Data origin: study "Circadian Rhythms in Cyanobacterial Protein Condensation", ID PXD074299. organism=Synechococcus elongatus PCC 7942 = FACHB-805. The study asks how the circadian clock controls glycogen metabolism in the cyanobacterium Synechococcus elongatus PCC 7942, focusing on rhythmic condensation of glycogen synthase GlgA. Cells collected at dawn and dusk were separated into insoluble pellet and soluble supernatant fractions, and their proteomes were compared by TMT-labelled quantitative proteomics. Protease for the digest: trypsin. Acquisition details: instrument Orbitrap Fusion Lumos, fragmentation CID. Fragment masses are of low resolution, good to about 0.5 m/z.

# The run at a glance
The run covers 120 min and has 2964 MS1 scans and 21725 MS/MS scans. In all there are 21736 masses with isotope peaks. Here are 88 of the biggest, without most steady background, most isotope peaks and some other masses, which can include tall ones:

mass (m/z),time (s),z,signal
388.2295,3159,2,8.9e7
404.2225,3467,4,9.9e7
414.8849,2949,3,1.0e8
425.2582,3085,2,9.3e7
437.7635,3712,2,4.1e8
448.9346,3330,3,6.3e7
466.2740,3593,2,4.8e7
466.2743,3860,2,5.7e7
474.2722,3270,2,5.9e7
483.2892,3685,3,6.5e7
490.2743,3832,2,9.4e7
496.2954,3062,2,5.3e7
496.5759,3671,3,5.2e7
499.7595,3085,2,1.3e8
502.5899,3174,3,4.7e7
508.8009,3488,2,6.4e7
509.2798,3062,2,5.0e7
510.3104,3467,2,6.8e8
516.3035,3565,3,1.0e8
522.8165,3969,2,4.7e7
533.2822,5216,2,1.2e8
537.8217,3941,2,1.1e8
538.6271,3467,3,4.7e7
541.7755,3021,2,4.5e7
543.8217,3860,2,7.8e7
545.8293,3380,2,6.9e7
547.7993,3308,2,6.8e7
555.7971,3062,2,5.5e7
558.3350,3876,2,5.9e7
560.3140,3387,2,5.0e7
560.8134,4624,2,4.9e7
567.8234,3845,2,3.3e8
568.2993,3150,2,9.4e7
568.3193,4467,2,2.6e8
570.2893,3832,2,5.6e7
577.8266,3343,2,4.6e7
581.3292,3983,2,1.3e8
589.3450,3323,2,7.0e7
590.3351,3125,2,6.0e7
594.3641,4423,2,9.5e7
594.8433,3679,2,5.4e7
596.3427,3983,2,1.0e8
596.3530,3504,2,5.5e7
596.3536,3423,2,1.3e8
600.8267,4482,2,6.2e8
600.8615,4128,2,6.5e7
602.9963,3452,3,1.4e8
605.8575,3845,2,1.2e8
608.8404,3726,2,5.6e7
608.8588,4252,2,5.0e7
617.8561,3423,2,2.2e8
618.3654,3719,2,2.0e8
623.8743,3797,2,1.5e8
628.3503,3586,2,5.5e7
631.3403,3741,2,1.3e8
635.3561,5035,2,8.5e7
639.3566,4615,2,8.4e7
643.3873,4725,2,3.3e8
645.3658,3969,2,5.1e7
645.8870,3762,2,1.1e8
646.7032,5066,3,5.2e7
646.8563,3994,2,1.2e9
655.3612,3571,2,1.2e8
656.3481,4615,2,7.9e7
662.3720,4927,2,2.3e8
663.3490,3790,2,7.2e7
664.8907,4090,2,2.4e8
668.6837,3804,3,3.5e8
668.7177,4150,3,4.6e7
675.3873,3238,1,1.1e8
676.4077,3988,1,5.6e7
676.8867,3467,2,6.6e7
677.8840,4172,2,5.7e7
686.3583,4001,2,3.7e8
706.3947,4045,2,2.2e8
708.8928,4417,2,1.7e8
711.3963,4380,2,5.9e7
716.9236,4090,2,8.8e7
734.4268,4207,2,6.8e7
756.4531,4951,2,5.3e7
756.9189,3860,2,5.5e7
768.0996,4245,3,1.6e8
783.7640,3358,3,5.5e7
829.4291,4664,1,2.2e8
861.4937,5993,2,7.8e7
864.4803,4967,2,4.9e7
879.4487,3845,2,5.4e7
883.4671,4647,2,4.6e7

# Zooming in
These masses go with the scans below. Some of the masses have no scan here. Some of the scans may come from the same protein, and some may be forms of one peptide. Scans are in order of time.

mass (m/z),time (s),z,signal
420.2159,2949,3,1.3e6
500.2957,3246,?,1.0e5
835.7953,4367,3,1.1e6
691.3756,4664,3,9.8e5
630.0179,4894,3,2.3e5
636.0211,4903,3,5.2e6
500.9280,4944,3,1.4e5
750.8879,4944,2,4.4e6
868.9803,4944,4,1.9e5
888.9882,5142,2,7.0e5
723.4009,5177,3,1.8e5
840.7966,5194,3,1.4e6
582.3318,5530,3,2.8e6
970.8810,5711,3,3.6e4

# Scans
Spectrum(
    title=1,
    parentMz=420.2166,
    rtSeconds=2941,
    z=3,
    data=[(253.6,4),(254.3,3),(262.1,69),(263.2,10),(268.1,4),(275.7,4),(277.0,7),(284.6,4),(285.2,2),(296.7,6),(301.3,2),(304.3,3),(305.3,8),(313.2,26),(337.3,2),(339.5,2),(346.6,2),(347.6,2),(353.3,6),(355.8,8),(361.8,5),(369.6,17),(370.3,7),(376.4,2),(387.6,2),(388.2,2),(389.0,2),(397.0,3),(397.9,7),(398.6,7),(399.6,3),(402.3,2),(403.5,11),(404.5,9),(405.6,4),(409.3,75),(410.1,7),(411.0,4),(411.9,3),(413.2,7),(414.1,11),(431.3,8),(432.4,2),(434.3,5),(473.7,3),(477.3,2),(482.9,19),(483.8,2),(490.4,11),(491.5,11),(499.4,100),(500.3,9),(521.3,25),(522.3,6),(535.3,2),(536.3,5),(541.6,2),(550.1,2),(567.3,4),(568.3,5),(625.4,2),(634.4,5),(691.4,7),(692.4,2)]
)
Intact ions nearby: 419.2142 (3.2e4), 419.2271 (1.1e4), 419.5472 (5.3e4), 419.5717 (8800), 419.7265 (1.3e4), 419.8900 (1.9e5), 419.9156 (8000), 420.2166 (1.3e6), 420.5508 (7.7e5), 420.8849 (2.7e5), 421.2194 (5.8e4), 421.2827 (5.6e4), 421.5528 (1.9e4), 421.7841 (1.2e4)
Best match: (+42.01)-M(+15.99)AFIANHLQR
How sure: 0.80
Source protein: Plasmid replication protein (A0A140E9L9), if the peptide is right
Annotation: 369.6 is y6^2, 499.4 is y8^2, 521.3 is b4, 522.3 is b4 13C

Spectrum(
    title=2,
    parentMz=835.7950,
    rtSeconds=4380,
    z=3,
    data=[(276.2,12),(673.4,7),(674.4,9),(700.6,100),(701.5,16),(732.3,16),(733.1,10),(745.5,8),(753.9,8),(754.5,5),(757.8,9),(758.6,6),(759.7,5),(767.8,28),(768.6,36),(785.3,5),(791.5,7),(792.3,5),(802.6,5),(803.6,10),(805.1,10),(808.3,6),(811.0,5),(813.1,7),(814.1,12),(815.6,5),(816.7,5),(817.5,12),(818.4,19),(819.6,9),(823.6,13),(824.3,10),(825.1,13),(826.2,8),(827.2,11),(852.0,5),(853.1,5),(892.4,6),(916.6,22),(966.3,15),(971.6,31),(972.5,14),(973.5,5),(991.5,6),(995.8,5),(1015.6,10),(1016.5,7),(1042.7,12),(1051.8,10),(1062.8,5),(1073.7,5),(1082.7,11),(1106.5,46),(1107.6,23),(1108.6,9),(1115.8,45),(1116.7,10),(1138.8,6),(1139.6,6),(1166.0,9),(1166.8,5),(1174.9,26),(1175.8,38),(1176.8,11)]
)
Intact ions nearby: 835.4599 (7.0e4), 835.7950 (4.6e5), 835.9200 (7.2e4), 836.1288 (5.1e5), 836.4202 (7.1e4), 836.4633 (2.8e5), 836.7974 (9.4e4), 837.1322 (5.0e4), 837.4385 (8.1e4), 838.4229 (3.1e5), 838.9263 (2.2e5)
Best match: (+229.16)-LNSSNFVDK(+229.16)APAEVVAETR
How sure: 0.99
Source protein: Valine--tRNA ligase (valS, Q5N3J4)
Annotation: 276.2 is y2, 674.4 is y6, 700.6 is y11^2, 732.3 is b9^2, 745.5 is b5, 757.8 is y12^2, 767.8 is b10^2, 803.6 is y7, 816.7 is b11^2, 852.0 is b12^2, 892.4 is b6, 916.6 is b13^2, 966.3 is b14^2, 971.6 is y9, 972.5 is y9 13C, 991.5 is b7, 1015.6 is b15^2, 1106.5 is b8, 1107.6 is b8 13C, 1115.8 is b17^2, 1166.0 is b18^2

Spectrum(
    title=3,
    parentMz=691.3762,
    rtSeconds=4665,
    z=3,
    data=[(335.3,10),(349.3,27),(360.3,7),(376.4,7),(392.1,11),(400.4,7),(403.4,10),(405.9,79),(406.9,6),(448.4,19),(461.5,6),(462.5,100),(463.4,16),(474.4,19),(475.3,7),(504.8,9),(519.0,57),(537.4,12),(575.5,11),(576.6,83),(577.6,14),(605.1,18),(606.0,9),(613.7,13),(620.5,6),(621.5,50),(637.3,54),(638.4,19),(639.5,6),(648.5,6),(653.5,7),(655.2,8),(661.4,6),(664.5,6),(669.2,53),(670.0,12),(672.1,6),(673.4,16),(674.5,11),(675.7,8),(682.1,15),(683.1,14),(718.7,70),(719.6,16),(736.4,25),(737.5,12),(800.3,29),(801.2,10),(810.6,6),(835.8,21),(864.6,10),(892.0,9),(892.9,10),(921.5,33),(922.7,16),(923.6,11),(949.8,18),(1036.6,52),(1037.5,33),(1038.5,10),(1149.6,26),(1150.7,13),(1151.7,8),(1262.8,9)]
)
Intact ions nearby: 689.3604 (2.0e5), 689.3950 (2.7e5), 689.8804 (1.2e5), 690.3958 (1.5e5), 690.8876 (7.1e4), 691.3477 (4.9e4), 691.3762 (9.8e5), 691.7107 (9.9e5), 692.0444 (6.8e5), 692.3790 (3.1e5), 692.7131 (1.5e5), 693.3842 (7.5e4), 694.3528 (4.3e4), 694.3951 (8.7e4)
Best match: (+229.16)-GIHC(+57.02)LLIDGQVYALDR
How sure: 0.99
Source protein: Transposase (Synpcc7942_0395, Q31R92)
Annotation: 349.3 is b4^2, 400.4 is b2, 403.4 is y3, 405.9 is b5^2, 461.5 is y8^2, 462.5 is b6^2, 474.4 is y4, 475.3 is y4 13C, 519.0 is y9^2 or b7^2, 537.4 is b3, 575.5 is y10^2, 576.6 is b8^2, 605.1 is b9^2, 637.3 is y5, 638.4 is y5 13C, 669.2 is b10^2, 718.7 is b11^2, 736.4 is y6, 737.5 is y6 13C, 800.3 is b12^2, 810.6 is b5, 835.8 is b13^2, 864.6 is y7, 892.0 is b14^2, 921.5 is y8, 922.7 is y8 13C, 949.8 is b15^2, 1036.6 is b7 or y9, 1149.6 is y10, 1150.7 is y10 13C, 1151.7 is b8, 1262.8 is y11

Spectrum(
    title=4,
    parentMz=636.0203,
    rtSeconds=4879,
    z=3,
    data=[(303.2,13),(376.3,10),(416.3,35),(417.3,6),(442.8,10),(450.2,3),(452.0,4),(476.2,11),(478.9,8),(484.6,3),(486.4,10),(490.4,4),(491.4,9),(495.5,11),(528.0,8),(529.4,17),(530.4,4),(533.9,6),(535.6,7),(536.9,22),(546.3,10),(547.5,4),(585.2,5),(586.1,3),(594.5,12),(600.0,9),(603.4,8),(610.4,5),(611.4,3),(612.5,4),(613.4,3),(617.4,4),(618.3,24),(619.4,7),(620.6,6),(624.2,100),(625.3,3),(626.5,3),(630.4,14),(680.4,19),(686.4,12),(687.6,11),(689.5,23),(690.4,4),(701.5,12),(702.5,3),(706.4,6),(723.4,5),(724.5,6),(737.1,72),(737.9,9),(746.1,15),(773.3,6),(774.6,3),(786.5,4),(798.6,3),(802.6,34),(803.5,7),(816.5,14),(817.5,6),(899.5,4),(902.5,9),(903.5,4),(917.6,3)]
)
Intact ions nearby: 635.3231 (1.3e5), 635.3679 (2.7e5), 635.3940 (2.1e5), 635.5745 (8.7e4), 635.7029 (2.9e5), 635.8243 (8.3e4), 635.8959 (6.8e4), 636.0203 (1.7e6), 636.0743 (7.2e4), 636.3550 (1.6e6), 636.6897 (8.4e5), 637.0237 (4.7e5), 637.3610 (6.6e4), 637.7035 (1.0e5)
Best match: (+229.16)-VFPLSESTDATLLQR
How sure: 0.99
Source protein: YbjN domain-containing protein (Synpcc7942_1412, Q31NC7)
Annotation: 303.2 is y2, 416.3 is y3, 417.3 is y3 13C, 476.2 is b2, 486.4 is b7-H2O^2, 495.5 is b7^2, 529.4 is y4, 530.4 is y4 13C, 536.9 is b8-H2O^2, 594.5 is b9-H2O^2, 603.4 is b9^2, 630.4 is y5, 680.4 is b11-H2O^2, 686.4 is b4, 689.5 is b11^2, 701.5 is y6, 702.5 is y6 13C, 737.1 is b12-H2O^2, 746.1 is b12^2, 802.6 is b13^2, 816.5 is y7, 817.5 is y7 13C, 902.5 is b6, 903.5 is b6 13C, 917.6 is y8

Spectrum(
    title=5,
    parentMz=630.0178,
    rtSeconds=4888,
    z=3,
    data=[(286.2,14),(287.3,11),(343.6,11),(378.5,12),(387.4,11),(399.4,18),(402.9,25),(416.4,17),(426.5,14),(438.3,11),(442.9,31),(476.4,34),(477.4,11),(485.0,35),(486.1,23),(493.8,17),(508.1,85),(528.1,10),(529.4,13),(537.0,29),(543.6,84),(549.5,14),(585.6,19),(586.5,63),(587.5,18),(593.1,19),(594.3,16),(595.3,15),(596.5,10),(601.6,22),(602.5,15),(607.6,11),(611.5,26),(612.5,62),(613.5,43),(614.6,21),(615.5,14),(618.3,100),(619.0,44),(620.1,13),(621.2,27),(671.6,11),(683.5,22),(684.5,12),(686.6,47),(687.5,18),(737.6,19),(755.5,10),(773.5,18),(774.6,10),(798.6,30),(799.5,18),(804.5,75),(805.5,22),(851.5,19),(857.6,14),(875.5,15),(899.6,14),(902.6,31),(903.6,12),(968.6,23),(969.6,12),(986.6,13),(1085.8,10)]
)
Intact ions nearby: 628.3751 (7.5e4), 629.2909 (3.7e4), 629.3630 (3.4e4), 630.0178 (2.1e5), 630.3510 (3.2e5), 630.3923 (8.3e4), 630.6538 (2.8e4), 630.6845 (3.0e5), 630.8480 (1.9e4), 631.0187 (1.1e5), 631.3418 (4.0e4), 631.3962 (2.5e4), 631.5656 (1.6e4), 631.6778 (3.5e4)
Best match: (+229.16)-VFPLSESTDAT(-18.01)LLQR
How sure: 0.45
Could also be: (+229.16)-VFPLSEST(-18.01)DATLLQR, 0.20; (+229.16)-VFPLSES(-18.01)TDATLLQR, 0.15; (+229.16)-VFPLSESTD(-18.01)ATLLQR, 0.10
The peaks do not settle the modification site.
Source protein: YbjN domain-containing protein (Synpcc7942_1412, Q31NC7)
Annotation (first sequence): 286.2 is y2-NH3, 416.4 is y3, 476.4 is b2, 477.4 is b2 13C, 493.8 is y9^2, 529.4 is y4, 537.0 is b8-H2O^2, 612.5 is y5, 671.6 is b11-H2O^2, 683.5 is y6, 684.5 is y6 13C, 686.6 is b4, 687.5 is b4 13C, 755.5 is b5-H2O, 773.5 is b5, 774.6 is b5 13C, 798.6 is y7, 799.5 is y7 13C, 857.6 is b14^2, 899.6 is y8, 902.6 is b6, 903.6 is b6 13C, 986.6 is y9

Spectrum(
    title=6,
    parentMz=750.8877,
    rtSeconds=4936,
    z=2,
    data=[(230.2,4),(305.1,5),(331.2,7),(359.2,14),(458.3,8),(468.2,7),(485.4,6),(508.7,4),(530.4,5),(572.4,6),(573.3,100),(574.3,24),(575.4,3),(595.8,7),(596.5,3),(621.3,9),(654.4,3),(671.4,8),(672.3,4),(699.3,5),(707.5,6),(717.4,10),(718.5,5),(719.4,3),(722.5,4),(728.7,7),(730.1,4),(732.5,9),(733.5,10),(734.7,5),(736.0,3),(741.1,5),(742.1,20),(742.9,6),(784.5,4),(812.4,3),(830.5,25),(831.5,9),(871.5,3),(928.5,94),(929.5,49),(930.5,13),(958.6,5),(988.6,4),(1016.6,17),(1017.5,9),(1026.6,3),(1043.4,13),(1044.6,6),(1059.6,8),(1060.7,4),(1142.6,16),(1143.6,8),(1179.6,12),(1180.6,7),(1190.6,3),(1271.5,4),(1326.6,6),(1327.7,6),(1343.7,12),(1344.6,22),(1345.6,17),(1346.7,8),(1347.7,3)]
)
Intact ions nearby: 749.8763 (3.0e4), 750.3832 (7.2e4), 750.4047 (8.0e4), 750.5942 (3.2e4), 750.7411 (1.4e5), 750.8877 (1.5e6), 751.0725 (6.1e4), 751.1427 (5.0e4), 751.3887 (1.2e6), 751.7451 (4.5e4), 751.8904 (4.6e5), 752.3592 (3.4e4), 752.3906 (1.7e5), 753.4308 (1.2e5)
Best match: (+229.16)-EVDGSLWYFR
How sure: 0.99
Source protein: Valine--tRNA ligase (valS, Q5N3J4)
Annotation: 331.2 is a1, 359.2 is b1, 458.3 is b2, 468.2 is y3-NH3, 485.4 is y3, 573.3 is b3, 574.3 is b3 13C, 654.4 is y4-NH3, 671.4 is y4, 672.3 is y4 13C, 699.3 is b5-H2O, 717.4 is b5, 718.5 is b5 13C, 742.1 is p-H2O^2, 784.5 is y5, 812.4 is b6-H2O, 830.5 is b6, 831.5 is b6 13C, 871.5 is y6, 928.5 is y7, 929.5 is y7 13C, 988.6 is a7, 1016.6 is b7, 1017.5 is b7 13C, 1043.4 is y8, 1044.6 is y8 13C, 1142.6 is y9, 1143.6 is y9 13C, 1179.6 is b8, 1180.6 is b8 13C, 1326.6 is b9, 1327.7 is b9 13C

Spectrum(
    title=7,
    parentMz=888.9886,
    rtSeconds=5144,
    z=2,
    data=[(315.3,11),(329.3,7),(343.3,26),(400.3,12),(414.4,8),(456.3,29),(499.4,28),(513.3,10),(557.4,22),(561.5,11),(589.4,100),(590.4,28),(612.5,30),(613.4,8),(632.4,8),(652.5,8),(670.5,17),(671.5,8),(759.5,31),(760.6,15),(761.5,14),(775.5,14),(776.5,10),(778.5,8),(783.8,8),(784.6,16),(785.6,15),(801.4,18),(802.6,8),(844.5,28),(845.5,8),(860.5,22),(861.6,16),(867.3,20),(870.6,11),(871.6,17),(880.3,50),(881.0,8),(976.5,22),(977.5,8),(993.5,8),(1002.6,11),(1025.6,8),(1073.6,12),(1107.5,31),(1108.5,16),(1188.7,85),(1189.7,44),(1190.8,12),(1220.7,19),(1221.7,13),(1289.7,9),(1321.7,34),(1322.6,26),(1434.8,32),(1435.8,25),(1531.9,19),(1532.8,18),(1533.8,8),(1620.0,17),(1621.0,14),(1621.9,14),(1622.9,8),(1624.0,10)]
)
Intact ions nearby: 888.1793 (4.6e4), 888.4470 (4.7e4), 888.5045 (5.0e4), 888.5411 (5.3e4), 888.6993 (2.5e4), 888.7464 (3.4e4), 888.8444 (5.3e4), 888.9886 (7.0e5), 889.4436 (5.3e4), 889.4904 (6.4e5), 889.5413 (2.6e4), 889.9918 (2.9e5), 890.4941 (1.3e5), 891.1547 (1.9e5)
Best match: (+229.16)-LLTLNW(+31.99)ADTLEAR
How sure: 0.90
Source protein: YbjN domain-containing protein (Synpcc7942_1412, Q31NC7)
Annotation: 315.3 is a1, 343.3 is b1, 456.3 is b2, 557.4 is b3, 589.4 is y5, 590.4 is y5 13C, 652.5 is b4-H2O, 670.5 is b4, 671.5 is b4 13C, 775.5 is y7, 784.6 is b5, 880.3 is p-H2O^2, 976.5 is y8-NH3, 977.5 is y8-NH3 13C, 993.5 is y8, 1002.6 is b6, 1073.6 is b7, 1107.5 is y9, 1108.5 is y9 13C, 1188.7 is b8, 1189.7 is b8 13C, 1220.7 is y10, 1221.7 is y10 13C, 1289.7 is b9, 1321.7 is y11, 1322.6 is y11 13C, 1434.8 is y12, 1435.8 is y12 13C, 1531.9 is b11, 1532.8 is b11 13C

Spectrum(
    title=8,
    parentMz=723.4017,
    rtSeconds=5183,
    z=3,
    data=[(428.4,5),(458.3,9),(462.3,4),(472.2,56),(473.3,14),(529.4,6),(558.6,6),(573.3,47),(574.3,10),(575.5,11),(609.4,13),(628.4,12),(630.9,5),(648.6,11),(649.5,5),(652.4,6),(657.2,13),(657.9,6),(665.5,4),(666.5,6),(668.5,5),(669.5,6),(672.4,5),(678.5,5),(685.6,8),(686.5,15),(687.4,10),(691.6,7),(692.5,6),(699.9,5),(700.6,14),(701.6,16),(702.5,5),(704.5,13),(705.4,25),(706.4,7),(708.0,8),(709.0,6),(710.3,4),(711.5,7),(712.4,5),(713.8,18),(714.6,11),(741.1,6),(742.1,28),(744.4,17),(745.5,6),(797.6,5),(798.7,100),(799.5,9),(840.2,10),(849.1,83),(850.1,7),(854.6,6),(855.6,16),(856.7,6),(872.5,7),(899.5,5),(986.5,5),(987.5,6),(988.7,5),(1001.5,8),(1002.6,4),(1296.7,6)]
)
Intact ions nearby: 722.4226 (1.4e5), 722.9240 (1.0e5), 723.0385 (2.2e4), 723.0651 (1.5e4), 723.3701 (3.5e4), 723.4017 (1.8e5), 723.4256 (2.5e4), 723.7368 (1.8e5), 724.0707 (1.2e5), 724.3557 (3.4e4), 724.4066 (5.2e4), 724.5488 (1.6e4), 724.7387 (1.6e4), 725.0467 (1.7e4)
Best match: (+229.16)-VSIVGLGPGSAEWLTPEAR
How sure: 0.99
Source protein: Precorrin-3 methyltransferase (Synpcc7942_1854, Q31M35)
Annotation: 472.2 is y4, 473.3 is y4 13C, 529.4 is b3, 573.3 is y5, 574.3 is y5 13C, 575.5 is b11-H2O^2, 628.4 is b4, 657.2 is y12^2, 685.6 is b5, 686.5 is y6, 742.1 is b13^2, 798.7 is b14^2 or b6, 840.2 is b15-H2O^2, 849.1 is b15^2, 855.6 is b7, 856.7 is b7 13C, 872.5 is y7, 1001.5 is y8, 1002.6 is y8 13C

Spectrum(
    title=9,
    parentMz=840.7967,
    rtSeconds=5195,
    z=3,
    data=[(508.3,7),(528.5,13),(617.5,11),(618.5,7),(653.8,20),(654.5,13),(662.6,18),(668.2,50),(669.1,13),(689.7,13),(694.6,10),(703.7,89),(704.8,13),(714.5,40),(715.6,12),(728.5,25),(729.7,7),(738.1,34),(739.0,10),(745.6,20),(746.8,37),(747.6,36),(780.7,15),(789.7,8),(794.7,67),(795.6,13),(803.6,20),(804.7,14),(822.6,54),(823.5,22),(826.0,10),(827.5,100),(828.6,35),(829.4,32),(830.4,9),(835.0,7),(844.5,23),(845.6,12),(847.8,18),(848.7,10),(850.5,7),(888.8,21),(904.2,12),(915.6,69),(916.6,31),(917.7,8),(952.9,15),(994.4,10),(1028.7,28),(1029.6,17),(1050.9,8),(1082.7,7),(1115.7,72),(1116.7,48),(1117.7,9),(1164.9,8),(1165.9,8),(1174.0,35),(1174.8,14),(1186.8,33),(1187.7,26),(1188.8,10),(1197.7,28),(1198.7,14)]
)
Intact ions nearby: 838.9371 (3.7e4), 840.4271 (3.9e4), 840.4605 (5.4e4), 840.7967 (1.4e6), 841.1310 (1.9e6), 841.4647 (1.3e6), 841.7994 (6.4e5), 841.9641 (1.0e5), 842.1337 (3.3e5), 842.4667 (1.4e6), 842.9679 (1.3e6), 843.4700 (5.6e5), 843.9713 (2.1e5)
Best match: (+229.16)-NALWLPGTDHASIAVQTILDR
How sure: 0.99
Source protein: Valine--tRNA ligase (valS, Q5N3J4)
Annotation: 528.5 is b3, 617.5 is y5, 662.6 is y12^2, 668.2 is b10^2, 694.6 is b11-H2O^2, 703.7 is b11^2, 714.5 is b4, 715.6 is b4 13C, 728.5 is y6-NH3, 729.7 is y6-NH3 13C, 738.1 is b12-H2O^2, 745.6 is y6, 746.8 is b12^2, 803.6 is b13^2, 827.5 is b5, 828.6 is b5 13C, 835.0 is p-H2O^3, 844.5 is y7, 845.6 is y7 13C, 847.8 is y16^2, 888.8 is b15^2, 904.2 is y17^2, 915.6 is y8, 916.6 is y8 13C, 952.9 is b16^2, 1028.7 is y9, 1029.6 is y9 13C, 1050.9 is b18-H2O^2, 1082.7 is b8, 1115.7 is y10, 1116.7 is y10 13C, 1174.0 is b20^2, 1186.8 is y11, 1187.7 is y11 13C, 1197.7 is b9, 1198.7 is b9 13C

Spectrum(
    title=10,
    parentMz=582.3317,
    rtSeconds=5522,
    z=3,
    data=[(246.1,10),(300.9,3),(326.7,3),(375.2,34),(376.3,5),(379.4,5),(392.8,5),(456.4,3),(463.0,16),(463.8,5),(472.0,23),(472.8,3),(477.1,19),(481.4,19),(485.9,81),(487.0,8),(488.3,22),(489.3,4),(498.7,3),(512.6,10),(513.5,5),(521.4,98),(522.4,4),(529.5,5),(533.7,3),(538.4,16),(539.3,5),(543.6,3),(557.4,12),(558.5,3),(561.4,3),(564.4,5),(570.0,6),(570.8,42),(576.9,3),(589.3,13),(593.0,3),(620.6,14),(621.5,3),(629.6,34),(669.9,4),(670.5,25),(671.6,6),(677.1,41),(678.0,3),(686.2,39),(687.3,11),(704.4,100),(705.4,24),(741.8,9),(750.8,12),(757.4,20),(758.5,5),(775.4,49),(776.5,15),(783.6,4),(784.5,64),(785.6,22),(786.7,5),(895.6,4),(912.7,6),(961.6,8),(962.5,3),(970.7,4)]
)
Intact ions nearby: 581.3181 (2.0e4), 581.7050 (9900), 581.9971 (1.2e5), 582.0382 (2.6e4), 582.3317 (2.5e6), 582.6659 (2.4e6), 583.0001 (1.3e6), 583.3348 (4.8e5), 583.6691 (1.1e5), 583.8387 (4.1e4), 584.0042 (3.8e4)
Relative to scan 7, the neutral mass is about 31.99 Da lighter. The peaks in common include that scan's b2, b3, b4, b5, y5 and y7. Shifted by that mass: scan 7's b6 to 970.7, y8 to 961.6.
Best match: (+229.16)-LLTLNWADTLEAR
How sure: 0.99
Source protein: YbjN domain-containing protein (Synpcc7942_1412, Q31NC7)
Annotation: 246.1 is y2, 375.2 is y3, 376.3 is y3 13C, 456.4 is b2, 477.1 is b6-H2O^2, 481.4 is y8^2, 485.9 is b6^2, 488.3 is y4, 489.3 is y4 13C, 521.4 is b7^2, 538.4 is y9^2, 557.4 is b3, 558.5 is b3 13C, 589.3 is y5, 620.6 is b9-H2O^2, 629.6 is b9^2, 670.5 is b4, 671.6 is b4 13C, 677.1 is b10-H2O^2, 686.2 is b10^2, 704.4 is y6, 705.4 is y6 13C, 750.8 is b11^2, 757.4 is y7-H2O, 758.5 is y7-H2O 13C, 775.4 is y7, 776.5 is y7 13C, 784.5 is b5, 785.6 is b5 13C, 961.6 is y8, 962.5 is y8 13C, 970.7 is b6

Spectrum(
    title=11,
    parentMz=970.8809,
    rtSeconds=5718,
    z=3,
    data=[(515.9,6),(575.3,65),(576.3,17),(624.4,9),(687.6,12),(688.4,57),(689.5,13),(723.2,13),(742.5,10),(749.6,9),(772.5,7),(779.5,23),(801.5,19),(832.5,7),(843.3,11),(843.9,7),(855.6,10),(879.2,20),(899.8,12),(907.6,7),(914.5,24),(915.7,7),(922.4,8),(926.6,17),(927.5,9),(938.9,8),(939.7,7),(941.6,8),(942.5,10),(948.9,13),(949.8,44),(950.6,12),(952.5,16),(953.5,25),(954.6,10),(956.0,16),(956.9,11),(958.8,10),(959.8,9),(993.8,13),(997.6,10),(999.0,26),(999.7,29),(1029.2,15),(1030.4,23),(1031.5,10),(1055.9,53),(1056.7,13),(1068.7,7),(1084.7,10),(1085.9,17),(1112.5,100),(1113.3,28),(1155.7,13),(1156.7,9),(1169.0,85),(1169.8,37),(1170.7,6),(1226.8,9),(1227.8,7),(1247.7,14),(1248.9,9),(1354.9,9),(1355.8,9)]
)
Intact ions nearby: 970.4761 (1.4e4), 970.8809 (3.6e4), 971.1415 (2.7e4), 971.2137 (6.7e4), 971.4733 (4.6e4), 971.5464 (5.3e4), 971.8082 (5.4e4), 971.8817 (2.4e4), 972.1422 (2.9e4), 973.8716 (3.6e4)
Best match: (+229.16)-SQQLAAAGQYPQALQLVLLIPTSDR
How sure: 0.90
Source protein: Uncharacterized protein (Synpcc7942_1129, Q31P60)
Annotation: 575.3 is y5, 576.3 is y5 13C, 688.4 is y6, 689.5 is y6 13C, 772.5 is b13^2, 801.5 is y7, 832.5 is y15^2, 914.5 is y8, 915.7 is y8 13C, 939.7 is b8-NH3, 949.8 is b16^2, 1055.9 is b18^2, 1068.7 is y20-H2O^2, 1084.7 is b9, 1112.5 is b19^2, 1169.0 is b20^2, 1247.7 is b10, 1248.9 is b10 13C

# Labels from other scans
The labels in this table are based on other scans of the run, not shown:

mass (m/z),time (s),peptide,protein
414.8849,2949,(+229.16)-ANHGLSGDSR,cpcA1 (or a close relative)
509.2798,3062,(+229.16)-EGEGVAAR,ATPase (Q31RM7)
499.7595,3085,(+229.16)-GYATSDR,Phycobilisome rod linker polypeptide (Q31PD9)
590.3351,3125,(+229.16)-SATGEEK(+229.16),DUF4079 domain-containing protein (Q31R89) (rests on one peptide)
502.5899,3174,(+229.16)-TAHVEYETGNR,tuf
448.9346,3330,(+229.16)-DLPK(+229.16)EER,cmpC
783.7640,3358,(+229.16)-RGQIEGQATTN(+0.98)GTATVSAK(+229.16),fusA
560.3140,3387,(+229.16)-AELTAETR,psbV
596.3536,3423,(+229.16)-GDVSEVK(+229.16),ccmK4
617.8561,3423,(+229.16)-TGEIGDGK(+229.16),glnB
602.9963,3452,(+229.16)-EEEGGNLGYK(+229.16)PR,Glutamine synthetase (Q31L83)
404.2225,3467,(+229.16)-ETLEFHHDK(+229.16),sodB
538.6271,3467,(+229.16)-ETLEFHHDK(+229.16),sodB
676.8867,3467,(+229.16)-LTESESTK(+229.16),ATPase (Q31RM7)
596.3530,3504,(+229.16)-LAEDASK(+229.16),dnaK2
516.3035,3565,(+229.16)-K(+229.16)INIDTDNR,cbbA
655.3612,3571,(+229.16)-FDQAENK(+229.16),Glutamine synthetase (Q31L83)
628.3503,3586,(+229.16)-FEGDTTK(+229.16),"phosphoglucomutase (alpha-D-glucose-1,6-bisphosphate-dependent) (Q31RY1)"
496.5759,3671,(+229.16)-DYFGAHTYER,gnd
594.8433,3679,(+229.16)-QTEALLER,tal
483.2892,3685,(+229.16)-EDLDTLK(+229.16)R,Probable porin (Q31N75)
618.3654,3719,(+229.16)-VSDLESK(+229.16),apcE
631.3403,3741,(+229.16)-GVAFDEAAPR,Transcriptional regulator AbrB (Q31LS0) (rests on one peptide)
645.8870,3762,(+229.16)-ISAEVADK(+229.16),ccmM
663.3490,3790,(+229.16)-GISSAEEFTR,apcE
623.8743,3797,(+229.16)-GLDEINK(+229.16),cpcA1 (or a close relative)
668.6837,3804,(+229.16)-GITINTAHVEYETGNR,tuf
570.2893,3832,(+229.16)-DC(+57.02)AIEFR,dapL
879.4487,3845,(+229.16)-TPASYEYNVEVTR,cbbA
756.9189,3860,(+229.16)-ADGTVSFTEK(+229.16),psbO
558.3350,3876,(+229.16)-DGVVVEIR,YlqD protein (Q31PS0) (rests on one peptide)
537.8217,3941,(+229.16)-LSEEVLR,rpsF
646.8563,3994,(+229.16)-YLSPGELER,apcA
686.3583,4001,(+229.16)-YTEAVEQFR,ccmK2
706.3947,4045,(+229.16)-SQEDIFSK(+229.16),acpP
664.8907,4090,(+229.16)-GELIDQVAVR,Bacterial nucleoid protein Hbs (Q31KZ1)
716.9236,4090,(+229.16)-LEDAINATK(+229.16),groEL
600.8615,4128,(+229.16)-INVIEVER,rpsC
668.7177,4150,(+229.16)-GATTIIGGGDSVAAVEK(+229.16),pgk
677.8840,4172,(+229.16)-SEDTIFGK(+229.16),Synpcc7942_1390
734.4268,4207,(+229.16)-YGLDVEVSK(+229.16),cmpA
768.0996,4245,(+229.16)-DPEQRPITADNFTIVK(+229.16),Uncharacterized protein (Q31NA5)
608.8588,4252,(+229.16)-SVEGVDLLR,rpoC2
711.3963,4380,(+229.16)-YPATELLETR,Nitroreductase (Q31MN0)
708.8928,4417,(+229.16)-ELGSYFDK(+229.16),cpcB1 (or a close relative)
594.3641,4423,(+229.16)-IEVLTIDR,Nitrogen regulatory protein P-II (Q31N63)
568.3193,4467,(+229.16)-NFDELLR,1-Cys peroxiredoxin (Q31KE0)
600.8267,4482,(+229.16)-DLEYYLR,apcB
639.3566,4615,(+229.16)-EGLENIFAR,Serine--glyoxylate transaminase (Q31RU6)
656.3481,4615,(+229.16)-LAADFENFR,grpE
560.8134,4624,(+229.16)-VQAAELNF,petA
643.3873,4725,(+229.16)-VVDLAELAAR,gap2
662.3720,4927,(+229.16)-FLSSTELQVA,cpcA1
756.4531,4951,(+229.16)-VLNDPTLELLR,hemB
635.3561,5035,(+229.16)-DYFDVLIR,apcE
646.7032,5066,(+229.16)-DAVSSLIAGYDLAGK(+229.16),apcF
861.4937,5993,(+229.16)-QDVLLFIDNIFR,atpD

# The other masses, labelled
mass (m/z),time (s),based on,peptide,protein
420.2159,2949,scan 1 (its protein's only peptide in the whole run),(+42.01)-M(+15.99)AFIANHLQR (uncertain),"Plasmid replication protein (A0A140E9L9), if the peptide is right (rests on one peptide)"
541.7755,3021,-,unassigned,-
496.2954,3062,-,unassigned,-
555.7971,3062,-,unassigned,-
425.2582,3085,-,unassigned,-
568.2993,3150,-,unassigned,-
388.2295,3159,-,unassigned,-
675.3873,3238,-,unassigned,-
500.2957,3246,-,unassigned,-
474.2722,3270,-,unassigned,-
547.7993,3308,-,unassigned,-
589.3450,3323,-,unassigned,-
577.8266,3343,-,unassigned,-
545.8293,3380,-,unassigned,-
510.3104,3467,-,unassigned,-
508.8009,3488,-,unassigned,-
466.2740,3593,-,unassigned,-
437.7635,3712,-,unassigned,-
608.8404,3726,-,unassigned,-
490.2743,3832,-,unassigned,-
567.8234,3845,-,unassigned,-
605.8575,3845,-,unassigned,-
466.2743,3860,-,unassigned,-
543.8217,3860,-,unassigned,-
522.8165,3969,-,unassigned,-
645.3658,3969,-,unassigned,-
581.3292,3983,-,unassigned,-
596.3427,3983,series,"probably an ethoxylated polymer, in a series with steps of C2H4O",-
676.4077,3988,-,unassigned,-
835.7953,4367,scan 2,(+229.16)-LNSSNFVDK(+229.16)APAEVVAETR,valS
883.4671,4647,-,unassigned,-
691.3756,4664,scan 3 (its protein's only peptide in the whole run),(+229.16)-GIHC(+57.02)LLIDGQVYALDR,Transposase (Q31R92) (rests on one peptide)
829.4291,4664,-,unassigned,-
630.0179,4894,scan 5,(+229.16)-VFPLSESTDAT(-18.01)LLQR (site uncertain),YbjN domain-containing protein (Q31NC7)
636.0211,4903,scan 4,(+229.16)-VFPLSESTDATLLQR,YbjN domain-containing protein (Q31NC7)
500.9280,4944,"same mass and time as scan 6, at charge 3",(+229.16)-EVDGSLWYFR,valS
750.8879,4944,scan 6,(+229.16)-EVDGSLWYFR,valS
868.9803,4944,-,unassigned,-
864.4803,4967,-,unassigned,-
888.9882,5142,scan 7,(+229.16)-LLTLNW(+31.99)ADTLEAR,YbjN domain-containing protein (Q31NC7)
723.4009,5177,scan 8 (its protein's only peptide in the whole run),(+229.16)-VSIVGLGPGSAEWLTPEAR,Precorrin-3 methyltransferase (Q31M35) (rests on one peptide)
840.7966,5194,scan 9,(+229.16)-NALWLPGTDHASIAVQTILDR,valS
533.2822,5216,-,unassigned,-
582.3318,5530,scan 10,(+229.16)-LLTLNWADTLEAR,YbjN domain-containing protein (Q31NC7)
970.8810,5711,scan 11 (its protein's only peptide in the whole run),(+229.16)-SQQLAAAGQYPQALQLVLLIPTSDR,Uncharacterized protein (Q31P60) (rests on one peptide)

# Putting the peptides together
- Scans 2, 6 and 9: 3 peptides of Valine--tRNA ligase (valS, Q5N3J4). These scans cover residues 79-99, 198-207 and 869-887 of its 909 residues.
- Scans 4, 5, 7 and 10: 2 peptides of YbjN domain-containing protein (Synpcc7942_1412, Q31NC7). These scans cover residues 78-105 of its 149 residues.